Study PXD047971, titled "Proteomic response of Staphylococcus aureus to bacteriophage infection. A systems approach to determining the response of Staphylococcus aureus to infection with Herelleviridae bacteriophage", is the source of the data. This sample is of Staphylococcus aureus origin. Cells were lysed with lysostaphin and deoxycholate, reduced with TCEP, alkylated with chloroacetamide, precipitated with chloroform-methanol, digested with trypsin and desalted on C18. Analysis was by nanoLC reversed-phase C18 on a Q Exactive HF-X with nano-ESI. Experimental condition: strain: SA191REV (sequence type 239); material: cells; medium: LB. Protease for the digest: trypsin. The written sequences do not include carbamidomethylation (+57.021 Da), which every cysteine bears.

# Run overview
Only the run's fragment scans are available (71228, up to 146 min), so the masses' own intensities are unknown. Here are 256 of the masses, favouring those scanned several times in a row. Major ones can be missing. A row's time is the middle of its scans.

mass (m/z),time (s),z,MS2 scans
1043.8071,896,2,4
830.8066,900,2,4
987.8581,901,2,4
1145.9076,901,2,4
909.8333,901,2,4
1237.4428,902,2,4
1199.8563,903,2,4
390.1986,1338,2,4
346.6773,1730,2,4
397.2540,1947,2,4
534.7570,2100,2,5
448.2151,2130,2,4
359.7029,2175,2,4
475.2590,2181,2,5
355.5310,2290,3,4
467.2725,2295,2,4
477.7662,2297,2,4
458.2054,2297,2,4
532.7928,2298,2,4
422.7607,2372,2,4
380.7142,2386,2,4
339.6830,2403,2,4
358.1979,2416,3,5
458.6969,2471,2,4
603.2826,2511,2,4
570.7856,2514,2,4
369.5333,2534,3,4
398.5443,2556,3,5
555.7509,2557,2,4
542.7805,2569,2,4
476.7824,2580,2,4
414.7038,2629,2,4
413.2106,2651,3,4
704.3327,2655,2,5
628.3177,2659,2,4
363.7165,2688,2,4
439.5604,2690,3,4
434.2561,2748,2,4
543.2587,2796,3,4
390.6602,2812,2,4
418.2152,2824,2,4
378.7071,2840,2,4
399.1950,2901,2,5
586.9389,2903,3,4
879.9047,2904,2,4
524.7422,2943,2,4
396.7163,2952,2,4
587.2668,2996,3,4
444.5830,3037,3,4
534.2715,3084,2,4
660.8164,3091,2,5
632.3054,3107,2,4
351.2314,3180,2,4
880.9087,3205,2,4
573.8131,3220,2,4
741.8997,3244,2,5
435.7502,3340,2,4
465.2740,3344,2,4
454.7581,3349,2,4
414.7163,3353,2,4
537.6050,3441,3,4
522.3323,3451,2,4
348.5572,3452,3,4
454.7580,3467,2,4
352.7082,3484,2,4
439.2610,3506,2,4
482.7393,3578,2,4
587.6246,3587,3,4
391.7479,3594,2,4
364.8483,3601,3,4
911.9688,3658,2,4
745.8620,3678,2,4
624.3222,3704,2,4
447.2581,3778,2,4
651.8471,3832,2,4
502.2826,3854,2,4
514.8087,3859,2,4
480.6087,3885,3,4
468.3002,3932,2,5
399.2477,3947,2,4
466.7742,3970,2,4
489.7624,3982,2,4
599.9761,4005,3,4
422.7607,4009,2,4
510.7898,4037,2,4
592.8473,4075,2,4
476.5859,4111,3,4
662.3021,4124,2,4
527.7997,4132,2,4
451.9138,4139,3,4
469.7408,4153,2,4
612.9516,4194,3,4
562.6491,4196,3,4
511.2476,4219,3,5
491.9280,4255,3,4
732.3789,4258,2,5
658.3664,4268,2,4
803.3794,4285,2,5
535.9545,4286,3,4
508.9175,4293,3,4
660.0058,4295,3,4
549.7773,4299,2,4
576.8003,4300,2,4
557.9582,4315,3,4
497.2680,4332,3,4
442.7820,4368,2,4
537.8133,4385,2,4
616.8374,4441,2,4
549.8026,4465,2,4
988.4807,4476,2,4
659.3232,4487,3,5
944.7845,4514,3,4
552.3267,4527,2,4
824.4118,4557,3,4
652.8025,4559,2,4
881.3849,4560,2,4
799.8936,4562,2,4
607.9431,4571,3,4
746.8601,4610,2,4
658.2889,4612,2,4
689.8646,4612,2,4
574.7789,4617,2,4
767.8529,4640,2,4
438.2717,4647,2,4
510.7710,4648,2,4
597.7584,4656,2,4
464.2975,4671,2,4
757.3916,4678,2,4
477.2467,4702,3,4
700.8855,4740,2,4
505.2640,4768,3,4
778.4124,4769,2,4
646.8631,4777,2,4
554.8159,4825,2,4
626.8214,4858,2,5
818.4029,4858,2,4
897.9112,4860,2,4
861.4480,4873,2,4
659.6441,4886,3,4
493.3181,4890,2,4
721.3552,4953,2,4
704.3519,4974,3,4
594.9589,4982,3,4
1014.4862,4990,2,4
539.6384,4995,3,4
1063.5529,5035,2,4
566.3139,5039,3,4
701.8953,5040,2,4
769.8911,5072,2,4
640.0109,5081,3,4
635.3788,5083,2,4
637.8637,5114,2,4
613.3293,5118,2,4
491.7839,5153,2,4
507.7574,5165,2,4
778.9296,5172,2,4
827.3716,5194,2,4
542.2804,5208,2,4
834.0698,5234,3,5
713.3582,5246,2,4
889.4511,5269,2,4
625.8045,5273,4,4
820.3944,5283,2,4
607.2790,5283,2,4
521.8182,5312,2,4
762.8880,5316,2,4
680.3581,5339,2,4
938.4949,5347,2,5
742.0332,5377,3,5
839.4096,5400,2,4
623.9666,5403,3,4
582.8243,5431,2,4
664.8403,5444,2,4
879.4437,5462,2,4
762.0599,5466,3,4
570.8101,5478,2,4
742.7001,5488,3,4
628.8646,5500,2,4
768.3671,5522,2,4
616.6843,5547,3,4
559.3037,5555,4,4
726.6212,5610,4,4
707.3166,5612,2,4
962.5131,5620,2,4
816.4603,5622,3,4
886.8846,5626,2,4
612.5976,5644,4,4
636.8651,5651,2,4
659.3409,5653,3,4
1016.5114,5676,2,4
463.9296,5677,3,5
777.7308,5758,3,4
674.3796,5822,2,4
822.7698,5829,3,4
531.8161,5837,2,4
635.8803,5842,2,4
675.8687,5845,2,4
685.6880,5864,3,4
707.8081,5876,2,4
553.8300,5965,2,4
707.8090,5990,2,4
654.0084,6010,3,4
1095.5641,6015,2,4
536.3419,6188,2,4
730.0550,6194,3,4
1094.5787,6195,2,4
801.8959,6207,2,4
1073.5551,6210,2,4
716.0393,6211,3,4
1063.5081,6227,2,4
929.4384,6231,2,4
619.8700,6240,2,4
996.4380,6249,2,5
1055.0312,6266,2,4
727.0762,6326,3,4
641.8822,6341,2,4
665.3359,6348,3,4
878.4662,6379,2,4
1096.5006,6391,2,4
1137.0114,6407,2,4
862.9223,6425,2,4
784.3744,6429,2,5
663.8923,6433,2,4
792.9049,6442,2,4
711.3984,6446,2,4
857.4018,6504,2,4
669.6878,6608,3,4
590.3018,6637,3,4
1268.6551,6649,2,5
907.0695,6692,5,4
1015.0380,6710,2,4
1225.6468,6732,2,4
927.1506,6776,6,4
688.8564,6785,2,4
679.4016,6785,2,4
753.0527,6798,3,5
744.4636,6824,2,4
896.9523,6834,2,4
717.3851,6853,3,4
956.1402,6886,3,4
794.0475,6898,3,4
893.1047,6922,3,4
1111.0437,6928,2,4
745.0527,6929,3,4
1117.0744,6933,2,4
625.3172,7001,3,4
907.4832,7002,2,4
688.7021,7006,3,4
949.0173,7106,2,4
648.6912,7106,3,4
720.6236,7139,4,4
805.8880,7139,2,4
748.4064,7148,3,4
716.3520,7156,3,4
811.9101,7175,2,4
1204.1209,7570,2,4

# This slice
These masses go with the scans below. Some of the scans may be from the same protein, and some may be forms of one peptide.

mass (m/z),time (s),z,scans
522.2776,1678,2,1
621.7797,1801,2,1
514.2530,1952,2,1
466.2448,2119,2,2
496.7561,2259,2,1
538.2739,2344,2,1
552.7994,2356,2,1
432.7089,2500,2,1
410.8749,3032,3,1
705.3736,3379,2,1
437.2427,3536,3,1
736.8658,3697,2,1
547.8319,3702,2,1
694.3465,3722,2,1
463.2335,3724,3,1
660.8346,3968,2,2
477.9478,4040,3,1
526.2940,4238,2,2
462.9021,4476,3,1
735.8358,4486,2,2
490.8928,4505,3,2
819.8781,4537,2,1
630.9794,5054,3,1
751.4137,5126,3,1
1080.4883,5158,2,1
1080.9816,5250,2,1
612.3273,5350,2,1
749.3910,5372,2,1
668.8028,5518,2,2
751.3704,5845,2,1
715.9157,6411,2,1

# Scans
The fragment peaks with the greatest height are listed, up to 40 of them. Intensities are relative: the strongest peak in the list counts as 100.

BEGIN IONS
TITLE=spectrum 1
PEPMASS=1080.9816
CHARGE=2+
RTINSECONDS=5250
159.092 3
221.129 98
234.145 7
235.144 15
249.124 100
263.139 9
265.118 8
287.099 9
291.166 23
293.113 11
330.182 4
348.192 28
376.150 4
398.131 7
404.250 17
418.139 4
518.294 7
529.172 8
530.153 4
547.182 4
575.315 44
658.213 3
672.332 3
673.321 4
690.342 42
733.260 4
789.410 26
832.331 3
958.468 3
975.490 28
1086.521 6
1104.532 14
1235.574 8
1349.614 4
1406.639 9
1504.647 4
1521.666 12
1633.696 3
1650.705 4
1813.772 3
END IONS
First choice: TFVYEN(+0.98)GNMEWVDGNLGSK (99%)
From: Iron-sulfur cluster assembly SufBD family protein SAV0846 (SAV0846, Q99VF9)
Ions assigned: b2+ 249.12, a2+ 221.13, y6+ 575.32, y7+ 690.34, y9+ 975.49, b3+ 348.19, y8+ 789.41, y3+ 291.17, y4+ 404.25, int VY-CO 235.14, y10+ 1104.53, y14+ 1521.67, int YE 293.11, int N(+0.98)GN 287.10, y13+ 1406.64, int VY 263.14, int YE-CO 265.12, y11+ 1235.57, y5+ 518.29, y2+ 234.15, y10-H2O+ 1086.52, y15+ 1650.71, b3-H2O+ 330.18, y14-NH3+ 1504.65, y7-NH3+ 673.32, y12+ 1349.61, int N(+0.98)GNM 418.14, y9-NH3+ 958.47, y7-H2O+ 672.33, y16+ 1813.77, imm(W) 159.09

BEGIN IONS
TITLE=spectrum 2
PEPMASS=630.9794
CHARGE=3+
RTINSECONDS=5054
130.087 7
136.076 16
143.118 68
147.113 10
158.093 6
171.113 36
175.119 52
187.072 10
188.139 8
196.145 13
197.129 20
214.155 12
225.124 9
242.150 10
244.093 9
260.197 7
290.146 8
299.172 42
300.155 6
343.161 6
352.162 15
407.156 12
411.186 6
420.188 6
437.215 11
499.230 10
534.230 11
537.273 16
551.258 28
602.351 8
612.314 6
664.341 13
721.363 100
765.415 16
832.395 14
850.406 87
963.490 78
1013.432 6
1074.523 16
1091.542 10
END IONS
First choice: VDHFIDGNDLYDQVLK (90%)
From: Cardiolipin synthase (cls1, A0A9P2YVM3)
Ions assigned: y6+ 765.42, imm(Y) 136.08, b3+ 352.16, b4+ 499.23, y1+ 147.11, y5+ 602.35, y2+ 260.20, y1-NH3+ 130.09, b5+ 612.31, b9+ 1013.43

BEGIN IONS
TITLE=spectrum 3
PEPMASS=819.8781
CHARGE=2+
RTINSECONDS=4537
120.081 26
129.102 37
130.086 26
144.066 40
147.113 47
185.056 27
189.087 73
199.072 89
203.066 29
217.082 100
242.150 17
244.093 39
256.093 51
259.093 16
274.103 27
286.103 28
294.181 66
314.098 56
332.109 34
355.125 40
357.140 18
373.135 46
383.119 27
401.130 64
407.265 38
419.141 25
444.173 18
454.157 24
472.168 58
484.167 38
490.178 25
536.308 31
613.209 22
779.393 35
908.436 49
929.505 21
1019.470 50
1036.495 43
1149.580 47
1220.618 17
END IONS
First choice: DTDSALQENEELFK (99%)
From: Iron-sulfur cluster assembly SufBD family protein SAV0846 (SAV0846, Q99VF9)
Ions assigned: b2+ 217.08, b2-H2O+ 199.07, a2+ 189.09, y2+ 294.18, b4-H2O+ 401.13, b5-H2O+ 472.17, b3-H2O+ 314.10, int DSA-H2O 256.09, y8-NH3+ 1019.47, y7+ 908.44, y9+ 1149.58, y1+ 147.11, int ENE 373.14, y8+ 1036.50, int ENE-H2O 355.13, int EN 244.09, y3+ 407.27, y1-H2O+ 129.10, y6+ 779.39, b3+ 332.11, y4+ 536.31, int DS 203.07, int DSA 274.10, int DS-H2O 185.06, imm(F) 120.08, y1-NH3+ 130.09, b5+ 490.18, b4+ 419.14, int LQ 242.15, y10+ 1220.62, int EE 259.09

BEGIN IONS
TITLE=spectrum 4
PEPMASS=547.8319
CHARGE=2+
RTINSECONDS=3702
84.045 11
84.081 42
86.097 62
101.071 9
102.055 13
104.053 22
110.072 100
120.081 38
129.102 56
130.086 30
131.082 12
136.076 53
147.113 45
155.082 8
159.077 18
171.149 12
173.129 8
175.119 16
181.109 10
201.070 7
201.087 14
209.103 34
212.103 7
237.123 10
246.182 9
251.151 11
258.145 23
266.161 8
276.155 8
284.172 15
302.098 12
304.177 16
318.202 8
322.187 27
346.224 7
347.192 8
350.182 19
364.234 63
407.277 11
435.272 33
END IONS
First choice: SAVVEIIVHK (35%)
From: Iron-sulfur cluster assembly SufBD family protein SAV0846 (SAV0846, Q99VF9), if the peptide is right
Ions assigned: imm(H) 110.07, imm(L/I) 86.10, y1-H2O+ 129.10, y1+ 147.11, imm(K-NH3) 84.08, y1-NH3+ 130.09, b3+ 258.15, b2+ 159.08, y2+ 284.17, imm(E) 102.06, a2+ 131.08, imm(E-H2O) 84.05, y2-H2O+ 266.16

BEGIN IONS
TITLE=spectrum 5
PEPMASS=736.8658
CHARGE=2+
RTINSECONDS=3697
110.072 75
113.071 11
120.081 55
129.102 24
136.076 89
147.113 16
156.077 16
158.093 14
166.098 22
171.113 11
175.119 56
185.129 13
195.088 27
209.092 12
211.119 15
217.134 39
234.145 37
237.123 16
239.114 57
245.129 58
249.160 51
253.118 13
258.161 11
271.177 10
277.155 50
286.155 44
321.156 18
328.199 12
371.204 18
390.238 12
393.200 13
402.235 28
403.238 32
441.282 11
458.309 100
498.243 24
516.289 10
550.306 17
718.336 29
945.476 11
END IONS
First choice: IYTYENGFIHSK at M+1 (35%)
From: Cardiolipin synthase (cls1, A0A9P2YVM3), if the peptide is right
Ions assigned: imm(Y) 136.08, imm(H) 110.07, imm(F) 120.08, a2+ 249.16, b2+ 277.16, y2+ 234.15, y1-H2O+ 129.10, y3+ 371.20, y1+ 147.11, y7-NH3++ 393.20

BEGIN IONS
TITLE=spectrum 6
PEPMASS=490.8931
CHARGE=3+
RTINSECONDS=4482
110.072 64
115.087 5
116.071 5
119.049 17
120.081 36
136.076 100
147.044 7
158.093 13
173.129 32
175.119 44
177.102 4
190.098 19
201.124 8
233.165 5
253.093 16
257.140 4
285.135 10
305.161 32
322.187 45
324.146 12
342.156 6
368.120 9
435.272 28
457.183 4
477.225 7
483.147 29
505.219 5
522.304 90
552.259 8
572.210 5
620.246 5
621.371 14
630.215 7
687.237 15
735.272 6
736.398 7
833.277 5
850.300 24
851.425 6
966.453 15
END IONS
First choice: YGFHDDDVSIFR (99%)
From: Iron-sulfur cluster assembly SufBD family protein SAV0846 (SAV0846, Q99VF9)
Ions assigned: imm(Y) 136.08, y4+ 522.30, imm(H) 110.07, y2+ 322.19, y1+ 175.12, imm(F) 120.08, y2-NH3+ 305.16, int SI-CO 173.13, int HDDD 483.15, y3+ 435.27, b7+ 850.30, int HD 253.09, y8+ 966.45, y5+ 621.37, y1-NH3+ 158.09, int FH 285.14, int HDD 368.12, int SI 201.12, y9++ 552.26, a4+ 477.23, y6+ 736.40, b6+ 735.27, int GFH 342.16, y7+ 851.43, b5+ 620.25, b4+ 505.22, int FH-CO 257.14, int GFHD 457.18

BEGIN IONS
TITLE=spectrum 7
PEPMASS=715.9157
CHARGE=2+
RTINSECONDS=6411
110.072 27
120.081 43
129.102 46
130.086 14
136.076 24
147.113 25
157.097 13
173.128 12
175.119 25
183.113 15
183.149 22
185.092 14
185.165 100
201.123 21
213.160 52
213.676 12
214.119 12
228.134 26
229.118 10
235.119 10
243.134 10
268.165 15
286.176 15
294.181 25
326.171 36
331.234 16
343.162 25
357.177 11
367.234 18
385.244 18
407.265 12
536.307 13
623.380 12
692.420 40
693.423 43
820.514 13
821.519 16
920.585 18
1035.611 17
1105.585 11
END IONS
First choice: LVLNDLNLEIFK (99%)
From: ABC transporter ATP-binding protein/permease (G0X02_06450, A0A6G4IUN7)
Ions assigned: a2+ 185.17, b2+ 213.16, y1-H2O+ 129.10, imm(F) 120.08, y2+ 294.18, int LND 343.16, y1+ 147.11, y1-NH3+ 130.09, y4+ 536.31, y3+ 407.27, y9+ 1105.59, int NLE 357.18

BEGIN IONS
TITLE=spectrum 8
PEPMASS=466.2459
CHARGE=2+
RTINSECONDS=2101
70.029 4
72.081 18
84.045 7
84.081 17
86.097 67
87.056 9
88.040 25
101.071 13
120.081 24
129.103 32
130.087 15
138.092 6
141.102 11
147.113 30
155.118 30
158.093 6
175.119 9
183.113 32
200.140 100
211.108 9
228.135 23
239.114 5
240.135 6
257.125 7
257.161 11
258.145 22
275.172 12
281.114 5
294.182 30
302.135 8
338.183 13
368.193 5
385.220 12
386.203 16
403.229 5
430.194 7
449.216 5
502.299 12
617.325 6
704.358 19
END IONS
First choice: KEGDQVQK (90%); or KEGDVQQK (5%)
From: Uncharacterized protein (A0A0U4WAB4)
Ions assigned for the first candidate: y1-H2O+ 129.10, y1+ 147.11, imm(D) 88.04, b2+ 258.15, imm(V) 72.08, imm(K-NH3) 84.08, y1-NH3+ 130.09, imm(Q) 101.07, y4+ 502.30, y2+ 275.17, y2-H2O+ 257.16, imm(E-H2O) 84.05, b4+ 430.19, y5+ 617.33, b2-H2O+ 240.14

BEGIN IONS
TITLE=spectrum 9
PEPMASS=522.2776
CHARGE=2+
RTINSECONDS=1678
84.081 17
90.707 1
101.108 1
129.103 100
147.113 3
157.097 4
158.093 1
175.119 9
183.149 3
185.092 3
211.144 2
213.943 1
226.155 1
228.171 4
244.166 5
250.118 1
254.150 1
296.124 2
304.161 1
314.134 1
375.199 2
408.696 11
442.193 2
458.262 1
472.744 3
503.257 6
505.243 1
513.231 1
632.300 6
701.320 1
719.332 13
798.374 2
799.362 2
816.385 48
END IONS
First choice: VKPSEQAER (99%)
From: Iron-sulfur cluster assembly SufBD family protein SAV0846 (SAV0846, Q99VF9)
Ions assigned: y7+ 816.39, imm(K-NH3) 84.08, y6+ 719.33, y7++ 408.70, y1+ 175.12, y5+ 632.30, y4+ 503.26, b2+ 228.17, int PS-CO 157.10, int PS 185.09, y8++ 472.74, y7-NH3+ 799.36, y7-H2O+ 798.37, y3+ 375.20, int PSEQ 442.19, int PSE-H2O 296.12, b2-NH3+ 211.14, int KP 226.16, imm(K) 101.11, int PSE 314.13, y6-H2O+ 701.32, int PSEQA 513.23, y2+ 304.16, y1-NH3+ 158.09

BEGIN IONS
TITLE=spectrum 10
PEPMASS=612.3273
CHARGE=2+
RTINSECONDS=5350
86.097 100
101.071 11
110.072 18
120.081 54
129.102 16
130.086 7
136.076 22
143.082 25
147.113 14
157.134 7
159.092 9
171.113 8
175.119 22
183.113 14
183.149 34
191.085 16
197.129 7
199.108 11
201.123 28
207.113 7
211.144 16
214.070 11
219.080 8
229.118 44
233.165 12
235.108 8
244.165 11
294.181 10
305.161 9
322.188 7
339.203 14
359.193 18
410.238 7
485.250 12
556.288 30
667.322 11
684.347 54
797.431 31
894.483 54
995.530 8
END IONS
First choice: LDTPLQAYFR (99%)
From: Iron-sulfur cluster assembly SufBD family protein SAV0846 (SAV0846, Q99VF9)
Ions assigned: imm(L/I) 86.10, y5+ 684.35, imm(F) 120.08, y7+ 894.48, b2+ 229.12, int PL-CO 183.15, y6+ 797.43, y4+ 556.29, a2+ 201.12, y1+ 175.12, imm(Y) 136.08, int PL 211.14, int PLQ 339.20, y3+ 485.25, int TP 199.11, imm(Q) 101.07, y5-NH3+ 667.32, y2-NH3+ 305.16, int TP-CO 171.11, y8+ 995.53, int AY 235.11, y2+ 322.19, int AY-CO 207.11, int PLQA 410.24

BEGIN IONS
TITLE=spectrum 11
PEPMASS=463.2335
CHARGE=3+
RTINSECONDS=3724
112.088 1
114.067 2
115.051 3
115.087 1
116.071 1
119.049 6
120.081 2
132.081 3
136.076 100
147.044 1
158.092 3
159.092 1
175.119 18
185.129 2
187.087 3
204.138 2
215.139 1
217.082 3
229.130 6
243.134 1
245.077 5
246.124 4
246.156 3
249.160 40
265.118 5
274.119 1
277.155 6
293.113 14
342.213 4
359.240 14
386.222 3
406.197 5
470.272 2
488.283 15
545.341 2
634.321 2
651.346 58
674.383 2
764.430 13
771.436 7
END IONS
First choice: SWDEVPEEIKR (90%)
From: Iron-sulfur cluster assembly SufBD family protein SAV0846 (SAV0846, Q99VF9)
Ions assigned: y1+ 175.12, y6+ 771.44, a2+ 246.12, y1-NH3+ 158.09, y6++ 386.22, y5+ 674.38, y4+ 545.34, imm(R-NH3) 112.09, imm(W) 159.09, b2+ 274.12

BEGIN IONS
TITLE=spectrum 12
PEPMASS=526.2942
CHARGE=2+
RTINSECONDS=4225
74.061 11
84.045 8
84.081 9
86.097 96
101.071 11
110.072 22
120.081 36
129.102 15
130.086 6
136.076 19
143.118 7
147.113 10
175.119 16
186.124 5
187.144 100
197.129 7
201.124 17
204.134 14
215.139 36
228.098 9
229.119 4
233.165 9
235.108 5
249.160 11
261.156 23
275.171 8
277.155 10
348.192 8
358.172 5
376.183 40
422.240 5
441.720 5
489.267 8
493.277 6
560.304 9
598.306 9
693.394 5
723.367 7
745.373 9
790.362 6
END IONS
First choice: GSTLSIAFAGK (99%)
From: Iron-sulfur cluster assembly SufBD family protein SAV0846 (SAV0846, Q99VF9)
Ions assigned: imm(L/I) 86.10, imm(F) 120.08, y1-H2O+ 129.10, y2+ 204.13, imm(T) 74.06, y1+ 147.11, imm(K-NH3) 84.08, b3-H2O+ 228.10, y3+ 275.17, y10-NH3++ 489.27, y5+ 493.28, y1-NH3+ 130.09, y4+ 422.24, y7+ 693.39, y2-H2O+ 186.12

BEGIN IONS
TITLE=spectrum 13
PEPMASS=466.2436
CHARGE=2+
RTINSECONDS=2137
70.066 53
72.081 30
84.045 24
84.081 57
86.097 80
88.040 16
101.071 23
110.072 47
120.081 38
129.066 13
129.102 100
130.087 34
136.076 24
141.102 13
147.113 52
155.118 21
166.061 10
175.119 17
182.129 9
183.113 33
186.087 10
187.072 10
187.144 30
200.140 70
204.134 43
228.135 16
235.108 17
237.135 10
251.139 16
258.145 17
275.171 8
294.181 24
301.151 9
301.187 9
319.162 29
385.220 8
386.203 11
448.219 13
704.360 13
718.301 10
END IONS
The same precursor as scan 8. The peaks in common include that scan's b2+, y1+ and y2+.
First choice: KEGDQVQK (55%)
From: Uncharacterized protein (A0A0U4WAB4), if the peptide is right
Ions assigned: y1-H2O+ 129.10, imm(K-NH3) 84.08, y1+ 147.11, y1-NH3+ 130.09, imm(V) 72.08, imm(E-H2O) 84.05, imm(Q) 101.07, b2+ 258.15, imm(D) 88.04, y2+ 275.17

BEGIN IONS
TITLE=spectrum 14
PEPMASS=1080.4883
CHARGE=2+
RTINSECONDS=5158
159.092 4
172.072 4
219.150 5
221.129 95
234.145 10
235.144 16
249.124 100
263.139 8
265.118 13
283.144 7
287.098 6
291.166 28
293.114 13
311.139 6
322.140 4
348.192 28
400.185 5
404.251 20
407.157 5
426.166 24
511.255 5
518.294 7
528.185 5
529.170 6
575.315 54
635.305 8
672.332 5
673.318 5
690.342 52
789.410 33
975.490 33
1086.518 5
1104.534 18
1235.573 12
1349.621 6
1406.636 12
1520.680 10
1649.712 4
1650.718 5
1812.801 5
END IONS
Against scan 1, the neutral mass is about 0.99 Da lighter. The peaks in common include that scan's y6+, y7+, y8+, y9+, y10+, y11+, y12+ and y13+. Moved by the same mass: that scan's y14+ to 1520.68, y15+ to 1649.71, y16+ to 1812.80.
First choice: TFVYENGNMEWVDGNLGSK (99%)
From: Iron-sulfur cluster assembly SufBD family protein SAV0846 (SAV0846, Q99VF9)
Ions assigned: b2+ 249.12, a2+ 221.13, y6+ 575.32, y7+ 690.34, y9+ 975.49, y8+ 789.41, b3+ 348.19, y3+ 291.17, y4+ 404.25, y10+ 1104.53, int VY-CO 235.14, int YE-CO 265.12, int YE 293.11, y13+ 1406.64, y11+ 1235.57, y14+ 1520.68, y2+ 234.15, int VY 263.14, y5+ 518.29, y12+ 1349.62, int DGN 287.10, y10-H2O+ 1086.52, y16+ 1812.80, y7-H2O+ 672.33, y7-NH3+ 673.32, b4+ 511.26, y15+ M+1 1650.72, int YEN 407.16, int DGNL 400.19, imm(W) 159.09, y15+ 1649.71, int NG 172.07

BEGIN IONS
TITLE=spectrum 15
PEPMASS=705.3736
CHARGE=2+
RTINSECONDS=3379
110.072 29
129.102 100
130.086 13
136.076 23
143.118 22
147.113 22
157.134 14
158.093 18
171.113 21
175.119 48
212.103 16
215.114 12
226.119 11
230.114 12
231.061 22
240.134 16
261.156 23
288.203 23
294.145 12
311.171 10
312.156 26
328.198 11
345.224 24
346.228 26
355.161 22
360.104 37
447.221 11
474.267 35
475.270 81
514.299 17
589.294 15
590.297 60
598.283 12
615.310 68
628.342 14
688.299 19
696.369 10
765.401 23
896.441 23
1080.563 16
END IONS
First choice: KYFASVVPAADNK (90%)
From: Iron-sulfur cluster assembly SufBD family protein SAV0846 (SAV0846, Q99VF9)
Ions assigned: y1-H2O+ 129.10, y6+ 615.31, imm(Y) 136.08, y2+ 261.16, y1+ 147.11, y1-NH3+ 130.09, y6-NH3+ 598.28, y4+ 447.22, b6+ 696.37
Probably co-isolated: QTVAIMHNPEIR, 2+, precursor 704.87. Ions: y1+ 175.12, b2+ 230.11, y2+ 288.20, y4+ 514.30, y5+ 628.34, y6+ 765.40, y7+ 896.44, y9+ 1080.56

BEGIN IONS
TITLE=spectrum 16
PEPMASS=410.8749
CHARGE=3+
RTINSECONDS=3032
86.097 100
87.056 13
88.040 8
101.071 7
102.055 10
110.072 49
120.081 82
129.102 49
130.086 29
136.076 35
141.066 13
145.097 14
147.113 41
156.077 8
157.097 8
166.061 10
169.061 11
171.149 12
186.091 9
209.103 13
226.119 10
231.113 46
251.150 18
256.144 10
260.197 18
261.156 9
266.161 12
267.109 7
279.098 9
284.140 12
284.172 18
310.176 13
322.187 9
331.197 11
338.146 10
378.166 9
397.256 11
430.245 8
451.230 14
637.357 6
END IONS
First choice: unknown

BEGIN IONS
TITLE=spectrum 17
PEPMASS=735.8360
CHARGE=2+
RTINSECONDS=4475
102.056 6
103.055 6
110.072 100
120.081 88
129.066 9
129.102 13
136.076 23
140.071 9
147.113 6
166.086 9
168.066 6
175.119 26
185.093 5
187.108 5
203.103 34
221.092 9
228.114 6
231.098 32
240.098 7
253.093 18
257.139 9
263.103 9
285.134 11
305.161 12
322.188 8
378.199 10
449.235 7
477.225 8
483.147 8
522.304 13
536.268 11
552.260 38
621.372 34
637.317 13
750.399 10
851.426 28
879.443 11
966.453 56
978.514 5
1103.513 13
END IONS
The same neutral mass as scan 6, in a different charge state and at about the same time. Shared peaks include that scan's y1+, y2+, y4+, y5+, y7+, y8+ and y9++.
First choice: YGFHDDDVSIFR (99%)
From: Iron-sulfur cluster assembly SufBD family protein SAV0846 (SAV0846, Q99VF9)
Ions assigned: imm(H) 110.07, imm(F) 120.08, y8+ 966.45, y9++ 552.26, y5+ 621.37, y7+ 851.43, y1+ 175.12, imm(Y) 136.08, int HD 253.09, y4+ 522.30, y9+ 1103.51, y2-NH3+ 305.16, int FH 285.13, int FH-CO 257.14, b2+ 221.09, int HDDD 483.15, y2+ 322.19, int VS 187.11
Probably co-isolated: TEFDVELTSAGSSK, 2+, precursor 735.85. Ions: y1+ 147.11, b2+ 231.10, y4+ 378.20, y5+ 449.24, y6+ 536.27, y7+ 637.32, y8+ 750.40, y9+ 879.44, y10+ 978.51

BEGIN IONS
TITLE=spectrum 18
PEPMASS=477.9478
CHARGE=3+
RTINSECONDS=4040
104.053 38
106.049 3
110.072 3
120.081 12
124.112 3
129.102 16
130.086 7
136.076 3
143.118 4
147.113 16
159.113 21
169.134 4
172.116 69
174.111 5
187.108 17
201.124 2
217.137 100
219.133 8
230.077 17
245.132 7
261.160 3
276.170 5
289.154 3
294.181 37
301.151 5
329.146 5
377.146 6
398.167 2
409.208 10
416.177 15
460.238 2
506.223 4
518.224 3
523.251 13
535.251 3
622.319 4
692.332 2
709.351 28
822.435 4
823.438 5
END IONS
First choice: SLHSAVVEIIVHK (25%)
From: Iron-sulfur cluster assembly SufBD family protein SAV0846 (SAV0846, Q99VF9), if the peptide is right
Ions assigned: y1+ 147.11, y1-H2O+ 129.10, y1-NH3+ 130.09, b8+ 823.44, imm(H) 110.07, b6-H2O++ 289.15, b2+ 201.12

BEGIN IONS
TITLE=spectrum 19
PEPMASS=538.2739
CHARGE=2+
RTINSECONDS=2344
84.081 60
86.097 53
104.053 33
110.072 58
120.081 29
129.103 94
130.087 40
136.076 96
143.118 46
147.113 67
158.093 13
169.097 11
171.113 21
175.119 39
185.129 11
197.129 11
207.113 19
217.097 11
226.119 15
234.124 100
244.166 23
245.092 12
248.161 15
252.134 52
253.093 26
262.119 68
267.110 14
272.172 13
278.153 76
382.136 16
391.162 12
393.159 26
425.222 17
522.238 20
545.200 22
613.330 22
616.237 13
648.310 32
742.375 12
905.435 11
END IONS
First choice: VAYEHDITK (99%)
From: Cardiolipin synthase (cls1, A0A9P2YVM3)
Ions assigned: imm(Y) 136.08, y1-H2O+ 129.10, y1+ 147.11, imm(K-NH3) 84.08, imm(H) 110.07, imm(L/I) 86.10, a2+ 143.12, y1-NH3+ 130.09, int YEHD 545.20, y5+ 613.33, b2+ 171.11, int EHD 382.14, y2+ 248.16, y6+ 742.38, y7+ 905.44

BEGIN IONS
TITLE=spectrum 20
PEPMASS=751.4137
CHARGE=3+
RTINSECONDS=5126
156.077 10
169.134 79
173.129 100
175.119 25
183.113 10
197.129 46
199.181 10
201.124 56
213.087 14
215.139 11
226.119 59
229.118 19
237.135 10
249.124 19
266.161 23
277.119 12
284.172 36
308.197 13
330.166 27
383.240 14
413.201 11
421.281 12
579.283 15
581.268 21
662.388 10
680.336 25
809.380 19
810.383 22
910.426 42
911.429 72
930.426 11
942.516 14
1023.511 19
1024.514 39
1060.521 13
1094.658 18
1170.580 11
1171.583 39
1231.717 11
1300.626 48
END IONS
First choice: TAPVYTTSSLHSAVVEIIVHK (90%)
From: Iron-sulfur cluster assembly SufBD family protein SAV0846 (SAV0846, Q99VF9)
Ions assigned: y2+ 284.17, y2-H2O+ 266.16, y10+ 1094.66, y17++ 942.52, y3+ 383.24, y11+ 1231.72

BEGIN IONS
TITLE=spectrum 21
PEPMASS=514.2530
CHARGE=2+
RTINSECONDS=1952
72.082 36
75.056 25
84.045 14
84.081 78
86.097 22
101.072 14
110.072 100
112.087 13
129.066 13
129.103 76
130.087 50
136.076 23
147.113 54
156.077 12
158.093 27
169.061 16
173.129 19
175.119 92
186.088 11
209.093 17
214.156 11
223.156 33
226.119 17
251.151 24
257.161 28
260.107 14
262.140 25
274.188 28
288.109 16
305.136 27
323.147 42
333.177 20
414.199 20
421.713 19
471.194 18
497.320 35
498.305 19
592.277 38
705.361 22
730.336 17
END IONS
First choice: GQHIMQADK (99%)
From: Undecaprenyl/decaprenyl-phosphate alpha-N-acetylglucosaminyl 1-phosphate transferase (G0Y27_08795, A0A6G4Q3M7)
Ions assigned: imm(H) 110.07, imm(K-NH3) 84.08, y1-H2O+ 129.10, y1+ 147.11, y1-NH3+ 130.09, b3+ 323.15, y5+ 592.28, b3-H2O+ 305.14, a2+ 158.09, y2+ 262.14, y6+ 705.36, imm(L/I) 86.10, y3+ 333.18, y7++ 421.71, b2-NH3+ 169.06, imm(Q-NH3) 84.05, imm(Q) 101.07, b2+ 186.09

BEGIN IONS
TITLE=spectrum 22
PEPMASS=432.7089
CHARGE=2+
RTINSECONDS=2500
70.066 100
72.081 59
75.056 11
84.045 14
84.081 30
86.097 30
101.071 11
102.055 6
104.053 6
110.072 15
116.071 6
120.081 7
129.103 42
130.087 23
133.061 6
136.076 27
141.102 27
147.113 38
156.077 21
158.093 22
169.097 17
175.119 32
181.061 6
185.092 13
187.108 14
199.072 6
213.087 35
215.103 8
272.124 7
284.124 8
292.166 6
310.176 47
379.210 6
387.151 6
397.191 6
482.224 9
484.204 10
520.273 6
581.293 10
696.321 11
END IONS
First choice: APDVGDYK (99%)
From: Iron-sulfur cluster assembly SufBD family protein SAV0846 (SAV0846, Q99VF9)
Ions assigned: imm(P) 70.07, imm(V) 72.08, y2+ 310.18, y1-H2O+ 129.10, y1+ 147.11, int PD 213.09, imm(K-NH3) 84.08, imm(Y) 136.08, a2+ 141.10, y1-NH3+ 130.09, b2+ 169.10, int DV-CO 187.11, int PD-CO 185.09, y6+ 696.32, int PDVGD 484.20, y5+ 581.29, y4+ 482.22, b3+ 284.12, int DV 215.10, int DVG 272.12, int DVGD 387.15, y2-H2O+ 292.17, y7++ 397.19

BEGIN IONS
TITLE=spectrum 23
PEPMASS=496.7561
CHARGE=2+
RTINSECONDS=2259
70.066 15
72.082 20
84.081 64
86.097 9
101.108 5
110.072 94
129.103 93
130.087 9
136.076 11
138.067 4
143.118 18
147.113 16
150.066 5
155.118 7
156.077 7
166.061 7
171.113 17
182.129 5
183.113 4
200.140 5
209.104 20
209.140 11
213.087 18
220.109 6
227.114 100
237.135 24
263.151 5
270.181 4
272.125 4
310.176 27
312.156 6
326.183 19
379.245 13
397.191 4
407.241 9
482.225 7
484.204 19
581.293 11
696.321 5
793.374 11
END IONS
Compared with scan 22, the neutral mass is about 128.09 Da heavier. Shared peaks include that scan's y1+, y2+, y4+, y5+, y6+ and y7++.
First choice: KAPDVGDYK (99%)
From: Iron-sulfur cluster assembly SufBD family protein SAV0846 (SAV0846, Q99VF9)
Ions assigned: y1-H2O+ 129.10, imm(K-NH3) 84.08, y2+ 310.18, imm(V) 72.08, int PDVGD 484.20, y1+ 147.11, imm(P) 70.07, y7+ 793.37, y5+ 581.29, imm(Y) 136.08, y1-NH3+ 130.09, y4+ 482.23, int PDV 312.16, y6+ 696.32, b2+ 200.14, a1+ 101.11, b2-H2O+ 182.13, int DVG 272.13, y7++ 397.19, b2-NH3+ 183.11

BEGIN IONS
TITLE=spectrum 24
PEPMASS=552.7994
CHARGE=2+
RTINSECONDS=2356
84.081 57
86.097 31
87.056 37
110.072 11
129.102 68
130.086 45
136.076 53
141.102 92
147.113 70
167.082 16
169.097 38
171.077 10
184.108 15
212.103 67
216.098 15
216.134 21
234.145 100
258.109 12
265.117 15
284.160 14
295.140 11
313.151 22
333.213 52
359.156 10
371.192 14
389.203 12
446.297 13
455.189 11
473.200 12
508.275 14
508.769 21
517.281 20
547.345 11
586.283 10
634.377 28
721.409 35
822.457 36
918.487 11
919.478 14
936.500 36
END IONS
First choice: APNTSSTIVSK (99%)
From: Iron-sulfur cluster assembly SufBD family protein SAV0846 (SAV0846, Q99VF9)
Ions assigned: y2+ 234.15, a2+ 141.10, y1+ 147.11, y1-H2O+ 129.10, int PN 212.10, imm(K-NH3) 84.08, y3+ 333.21, y1-NH3+ 130.09, b2+ 169.10, imm(N) 87.06, y9+ 936.50, y8+ 822.46, y7+ 721.41, imm(L/I) 86.10, y6+ 634.38, int PNT 313.15, y2-H2O+ 216.13, y10-NH3++ 508.77, y10++ 517.28, int NT 216.10, int PN-CO 184.11, y10-H2O++ 508.28, y9-NH3+ 919.48, y4+ 446.30, int SSTI 389.20, int PNT-H2O 295.14, y9-H2O+ 918.49, y5+ 547.35

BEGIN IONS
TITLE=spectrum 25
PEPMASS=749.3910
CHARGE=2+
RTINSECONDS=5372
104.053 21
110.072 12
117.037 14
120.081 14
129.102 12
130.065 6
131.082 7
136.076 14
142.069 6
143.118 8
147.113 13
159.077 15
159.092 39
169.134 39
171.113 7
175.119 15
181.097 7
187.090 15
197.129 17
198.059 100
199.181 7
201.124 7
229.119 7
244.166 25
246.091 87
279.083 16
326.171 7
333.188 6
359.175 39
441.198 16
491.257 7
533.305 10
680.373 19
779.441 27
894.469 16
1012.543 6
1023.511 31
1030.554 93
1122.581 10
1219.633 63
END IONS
First choice: unassigned

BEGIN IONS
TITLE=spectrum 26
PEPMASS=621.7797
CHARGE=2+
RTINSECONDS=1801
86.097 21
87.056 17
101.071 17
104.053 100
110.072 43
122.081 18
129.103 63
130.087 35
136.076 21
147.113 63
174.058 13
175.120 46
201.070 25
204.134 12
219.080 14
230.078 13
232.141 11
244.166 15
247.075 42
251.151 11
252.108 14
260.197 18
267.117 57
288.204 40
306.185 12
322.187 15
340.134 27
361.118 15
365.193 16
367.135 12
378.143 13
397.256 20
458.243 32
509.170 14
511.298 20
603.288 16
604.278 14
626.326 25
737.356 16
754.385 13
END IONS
First choice: MDNQQDNHIK (99%)
From: Mini-ribonuclease 3 (mrnC, Q7BG62)
Ions assigned: imm(M) 104.05, y1-H2O+ 129.10, y1+ 147.11, imm(H) 110.07, b2+ 247.08, y1-NH3+ 130.09, y5+ 626.33, imm(L/I) 86.10, y4+ 511.30, y3+ 397.26, y2+ 260.20, imm(N) 87.06, imm(Q) 101.07, y6-NH3+ 737.36, int NHI 365.19, b3+ 361.12, int NH 252.11, a2+ 219.08, int DN 230.08, y6+ 754.39, int DNH 367.14, int HI 251.15

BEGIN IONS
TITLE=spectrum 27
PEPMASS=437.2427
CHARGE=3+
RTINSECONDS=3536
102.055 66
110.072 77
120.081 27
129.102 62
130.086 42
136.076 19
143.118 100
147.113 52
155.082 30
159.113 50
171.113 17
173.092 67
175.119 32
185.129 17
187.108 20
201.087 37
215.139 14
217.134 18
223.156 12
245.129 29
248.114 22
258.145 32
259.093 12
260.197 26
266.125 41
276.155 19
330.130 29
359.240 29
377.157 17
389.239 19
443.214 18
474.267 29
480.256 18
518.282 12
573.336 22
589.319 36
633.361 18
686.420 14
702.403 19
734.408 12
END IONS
First choice: unidentified

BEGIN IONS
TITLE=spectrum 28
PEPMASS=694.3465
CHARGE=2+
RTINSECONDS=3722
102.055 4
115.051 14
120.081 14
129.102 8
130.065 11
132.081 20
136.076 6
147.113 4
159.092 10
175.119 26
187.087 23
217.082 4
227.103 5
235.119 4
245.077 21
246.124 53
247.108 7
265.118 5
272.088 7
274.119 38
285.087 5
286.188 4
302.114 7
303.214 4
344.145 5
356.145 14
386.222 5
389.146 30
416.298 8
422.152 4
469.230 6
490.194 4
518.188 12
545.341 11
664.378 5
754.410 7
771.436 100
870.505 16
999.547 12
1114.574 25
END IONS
The same neutral mass as scan 11, in a different charge state and at about the same time. The peaks in common include that scan's b2+, y1+, y4+, y6+ and y6++.
First choice: SWDEVPEEIKR (99%)
From: Iron-sulfur cluster assembly SufBD family protein SAV0846 (SAV0846, Q99VF9)
Ions assigned: y6+ 771.44, a2+ 246.12, b2+ 274.12, b3+ 389.15, y1+ 175.12, y9+ 1114.57, int DE 245.08, y7+ 870.51, int PEE 356.15, y8+ 999.55, b4+ 518.19, y4+ 545.34, imm(W) 159.09, y3+ 416.30, int WD 302.11, y6-NH3+ 754.41, int PEEI 469.23, int DEV 344.15, int PE 227.10, y6++ 386.22, a4+ 490.19, int DE-CO 217.08, imm(E) 102.06, y2-NH3+ 286.19, y2+ 303.21

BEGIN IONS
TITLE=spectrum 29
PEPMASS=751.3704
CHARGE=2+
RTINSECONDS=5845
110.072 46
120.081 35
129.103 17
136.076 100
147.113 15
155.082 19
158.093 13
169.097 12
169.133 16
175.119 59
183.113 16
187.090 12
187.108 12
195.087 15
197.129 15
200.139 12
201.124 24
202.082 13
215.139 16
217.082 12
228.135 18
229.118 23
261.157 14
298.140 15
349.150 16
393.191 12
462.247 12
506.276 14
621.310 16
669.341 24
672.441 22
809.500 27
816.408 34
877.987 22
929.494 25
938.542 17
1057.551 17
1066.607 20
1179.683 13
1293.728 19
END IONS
First choice: VSEEQLFYLMSR (99%)
From: Iron-sulfur cluster assembly SufBD family protein SAV0846 (SAV0846, Q99VF9)
Ions assigned: imm(Y) 136.08, y1+ 175.12, imm(F) 120.08, y6+ 816.41, y7+ 929.49, y5+ 669.34, y8+ 1057.55, b3-H2O+ 298.14, y4+ 506.28, y1-NH3+ 158.09, b2+ 187.11, int SE 217.08, b2-H2O+ 169.10, y3+ 393.19
Probably co-isolated: LSNNIEINAYIPGIGHNLQEHSVVLVR, 4+, precursor 750.65. Ions: b2+ 201.12, y6+ 672.44, y7+ 809.50, y8+ 938.54, y9+ 1066.61, y10+ 1179.68, y11+ 1293.73

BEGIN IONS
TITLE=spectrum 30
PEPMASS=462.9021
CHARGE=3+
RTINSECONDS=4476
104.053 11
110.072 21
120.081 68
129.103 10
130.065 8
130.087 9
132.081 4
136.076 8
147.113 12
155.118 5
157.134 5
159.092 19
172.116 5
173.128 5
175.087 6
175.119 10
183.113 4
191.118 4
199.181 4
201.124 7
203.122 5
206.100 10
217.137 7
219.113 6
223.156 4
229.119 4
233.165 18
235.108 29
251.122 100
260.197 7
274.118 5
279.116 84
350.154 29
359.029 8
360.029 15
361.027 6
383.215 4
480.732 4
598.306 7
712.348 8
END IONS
First choice: FILDWNSQAHR (65%)
From: Cardiolipin synthase (cls1, A0A9P2YVM3), if the peptide is right
Ions assigned: imm(F) 120.08, imm(H) 110.07, imm(W) 159.09, a2+ 233.17, y1+ 175.12, y6+ 712.35, y5+ 598.31, y3+ 383.22

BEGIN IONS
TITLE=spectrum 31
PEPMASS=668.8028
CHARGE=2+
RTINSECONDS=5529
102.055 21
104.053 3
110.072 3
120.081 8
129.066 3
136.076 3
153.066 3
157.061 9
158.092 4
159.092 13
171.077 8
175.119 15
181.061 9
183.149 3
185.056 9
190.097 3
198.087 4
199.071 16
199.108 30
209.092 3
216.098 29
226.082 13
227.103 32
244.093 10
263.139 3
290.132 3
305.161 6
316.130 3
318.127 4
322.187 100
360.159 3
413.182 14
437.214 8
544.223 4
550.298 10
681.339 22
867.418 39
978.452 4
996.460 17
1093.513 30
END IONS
First choice: NEPEWMLDFR (99%)
From: Iron-sulfur cluster assembly SufBD family protein SAV0846 (SAV0846, Q99VF9)
Ions assigned: y2+ 322.19, y6+ 867.42, int EP 227.10, y8+ 1093.51, int EP-CO 199.11, a2+ 216.10, y5+ 681.34, imm(E) 102.06, y7+ 996.46, y1+ 175.12, int PEW 413.18, b2-H2O+ 226.08, imm(W) 159.09, y4+ 550.30, b2+ 244.09, imm(F) 120.08, y3+ 437.21, y2-NH3+ 305.16, y1-NH3+ 158.09, int WM 318.13, y7-H2O+ 978.45, int PEWM 544.22, imm(M) 104.05, int EP-H2O 209.09, int EW 316.13, int MLD 360.16, int WM-CO 290.13

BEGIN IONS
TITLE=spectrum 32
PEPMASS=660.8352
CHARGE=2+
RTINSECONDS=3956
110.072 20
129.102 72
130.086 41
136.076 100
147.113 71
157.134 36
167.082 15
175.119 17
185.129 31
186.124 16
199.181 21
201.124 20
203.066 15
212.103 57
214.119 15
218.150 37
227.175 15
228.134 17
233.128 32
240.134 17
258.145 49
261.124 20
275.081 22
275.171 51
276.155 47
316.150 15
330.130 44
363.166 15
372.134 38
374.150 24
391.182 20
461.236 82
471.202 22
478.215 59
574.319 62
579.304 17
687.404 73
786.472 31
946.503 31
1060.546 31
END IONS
First choice: YPNCVLLGEGAK (99%)
From: Iron-sulfur cluster assembly SufBD family protein SAV0846 (SAV0846, Q99VF9)
Ions assigned: imm(Y) 136.08, y5+ 461.24, y7+ 687.40, y1-H2O+ 129.10, y1+ 147.11, y6+ 574.32, int PN 212.10, y3+ 275.17, y3-NH3+ 258.15, y1-NH3+ 130.09, int PNC 372.13, y2+ 218.15, a2+ 233.13, y10+ 1060.55, y8+ 786.47, y9+ 946.50, int NCV 374.15, int NC 275.08, int PNCV 471.20, int LL-CO 199.18, b2+ 261.12, y2-NH3+ 201.12, y11++ 579.30, int LL 227.18

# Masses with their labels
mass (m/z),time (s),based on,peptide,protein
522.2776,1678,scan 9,VKPSEQAER,SAV0846
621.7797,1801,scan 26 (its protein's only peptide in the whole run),MDNQQDNHIK,mrnC (rests on one peptide)
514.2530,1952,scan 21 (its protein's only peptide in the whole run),GQHIMQADK,Undecaprenyl/decaprenyl-phosphate alpha-N-acetylglucosaminyl 1-phosphate transferase (A0A6G4Q3M7) (rests on one peptide)
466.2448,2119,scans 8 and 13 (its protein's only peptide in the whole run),KEGDQVQK,Uncharacterized protein (A0A0U4WAB4) (rests on one peptide)
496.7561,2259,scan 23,KAPDVGDYK,SAV0846
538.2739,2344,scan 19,VAYEHDITK,cls1
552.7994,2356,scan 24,APNTSSTIVSK,SAV0846
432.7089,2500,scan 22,APDVGDYK,SAV0846
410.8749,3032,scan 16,unlabelled,-
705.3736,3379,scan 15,KYFASVVPAADNK,SAV0846
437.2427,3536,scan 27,unlabelled,-
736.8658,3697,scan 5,IYTYENGFIHSK at M+1 (only a guess),"cls1, if the peptide is right"
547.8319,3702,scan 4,SAVVEIIVHK (only a guess),"SAV0846, if the peptide is right"
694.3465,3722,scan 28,SWDEVPEEIKR,SAV0846
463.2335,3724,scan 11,SWDEVPEEIKR,SAV0846
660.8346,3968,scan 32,YPNCVLLGEGAK,SAV0846
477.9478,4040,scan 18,SLHSAVVEIIVHK (only a guess),"SAV0846, if the peptide is right"
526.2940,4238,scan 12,GSTLSIAFAGK,SAV0846
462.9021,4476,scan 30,FILDWNSQAHR (uncertain),"cls1, if the peptide is right"
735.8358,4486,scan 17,YGFHDDDVSIFR,SAV0846
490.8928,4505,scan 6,YGFHDDDVSIFR,SAV0846
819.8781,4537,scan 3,DTDSALQENEELFK,SAV0846
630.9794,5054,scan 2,VDHFIDGNDLYDQVLK,cls1
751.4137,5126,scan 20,TAPVYTTSSLHSAVVEIIVHK,SAV0846
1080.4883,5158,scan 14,TFVYENGNMEWVDGNLGSK,SAV0846
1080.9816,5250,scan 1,TFVYEN(+0.98)GNMEWVDGNLGSK,SAV0846
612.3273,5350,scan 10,LDTPLQAYFR,SAV0846
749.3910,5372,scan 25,unlabelled,-
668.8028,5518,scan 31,NEPEWMLDFR,SAV0846
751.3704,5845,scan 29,VSEEQLFYLMSR,SAV0846
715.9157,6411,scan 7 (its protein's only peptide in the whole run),LVLNDLNLEIFK,ABC transporter ATP-binding protein/permease (A0A6G4IUN7) (rests on one peptide)

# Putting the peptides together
- Scans 1, 3, 6, 9, 10, 11, 12, 14, 15, 17, 20, 22, 23, 24, 28, 29, 31 and 32: 15 peptides of Iron-sulfur cluster assembly SufBD family protein SAV0846 (SAV0846, Q99VF9). These scans cover residues 4-24, 42-51, 82-101, 145-171, 194-203, 232-252, 276-294, 299-321, 335-345 and 410-421 of its 465 residues. Scans 4 and 18 may belong here too.
- Scans 2 and 19: 2 peptides of Cardiolipin synthase (cls1, A0A9P2YVM3). These scans cover residues 144-159 and 467-475 of its 505 residues. Scans 5 and 30 may belong here too.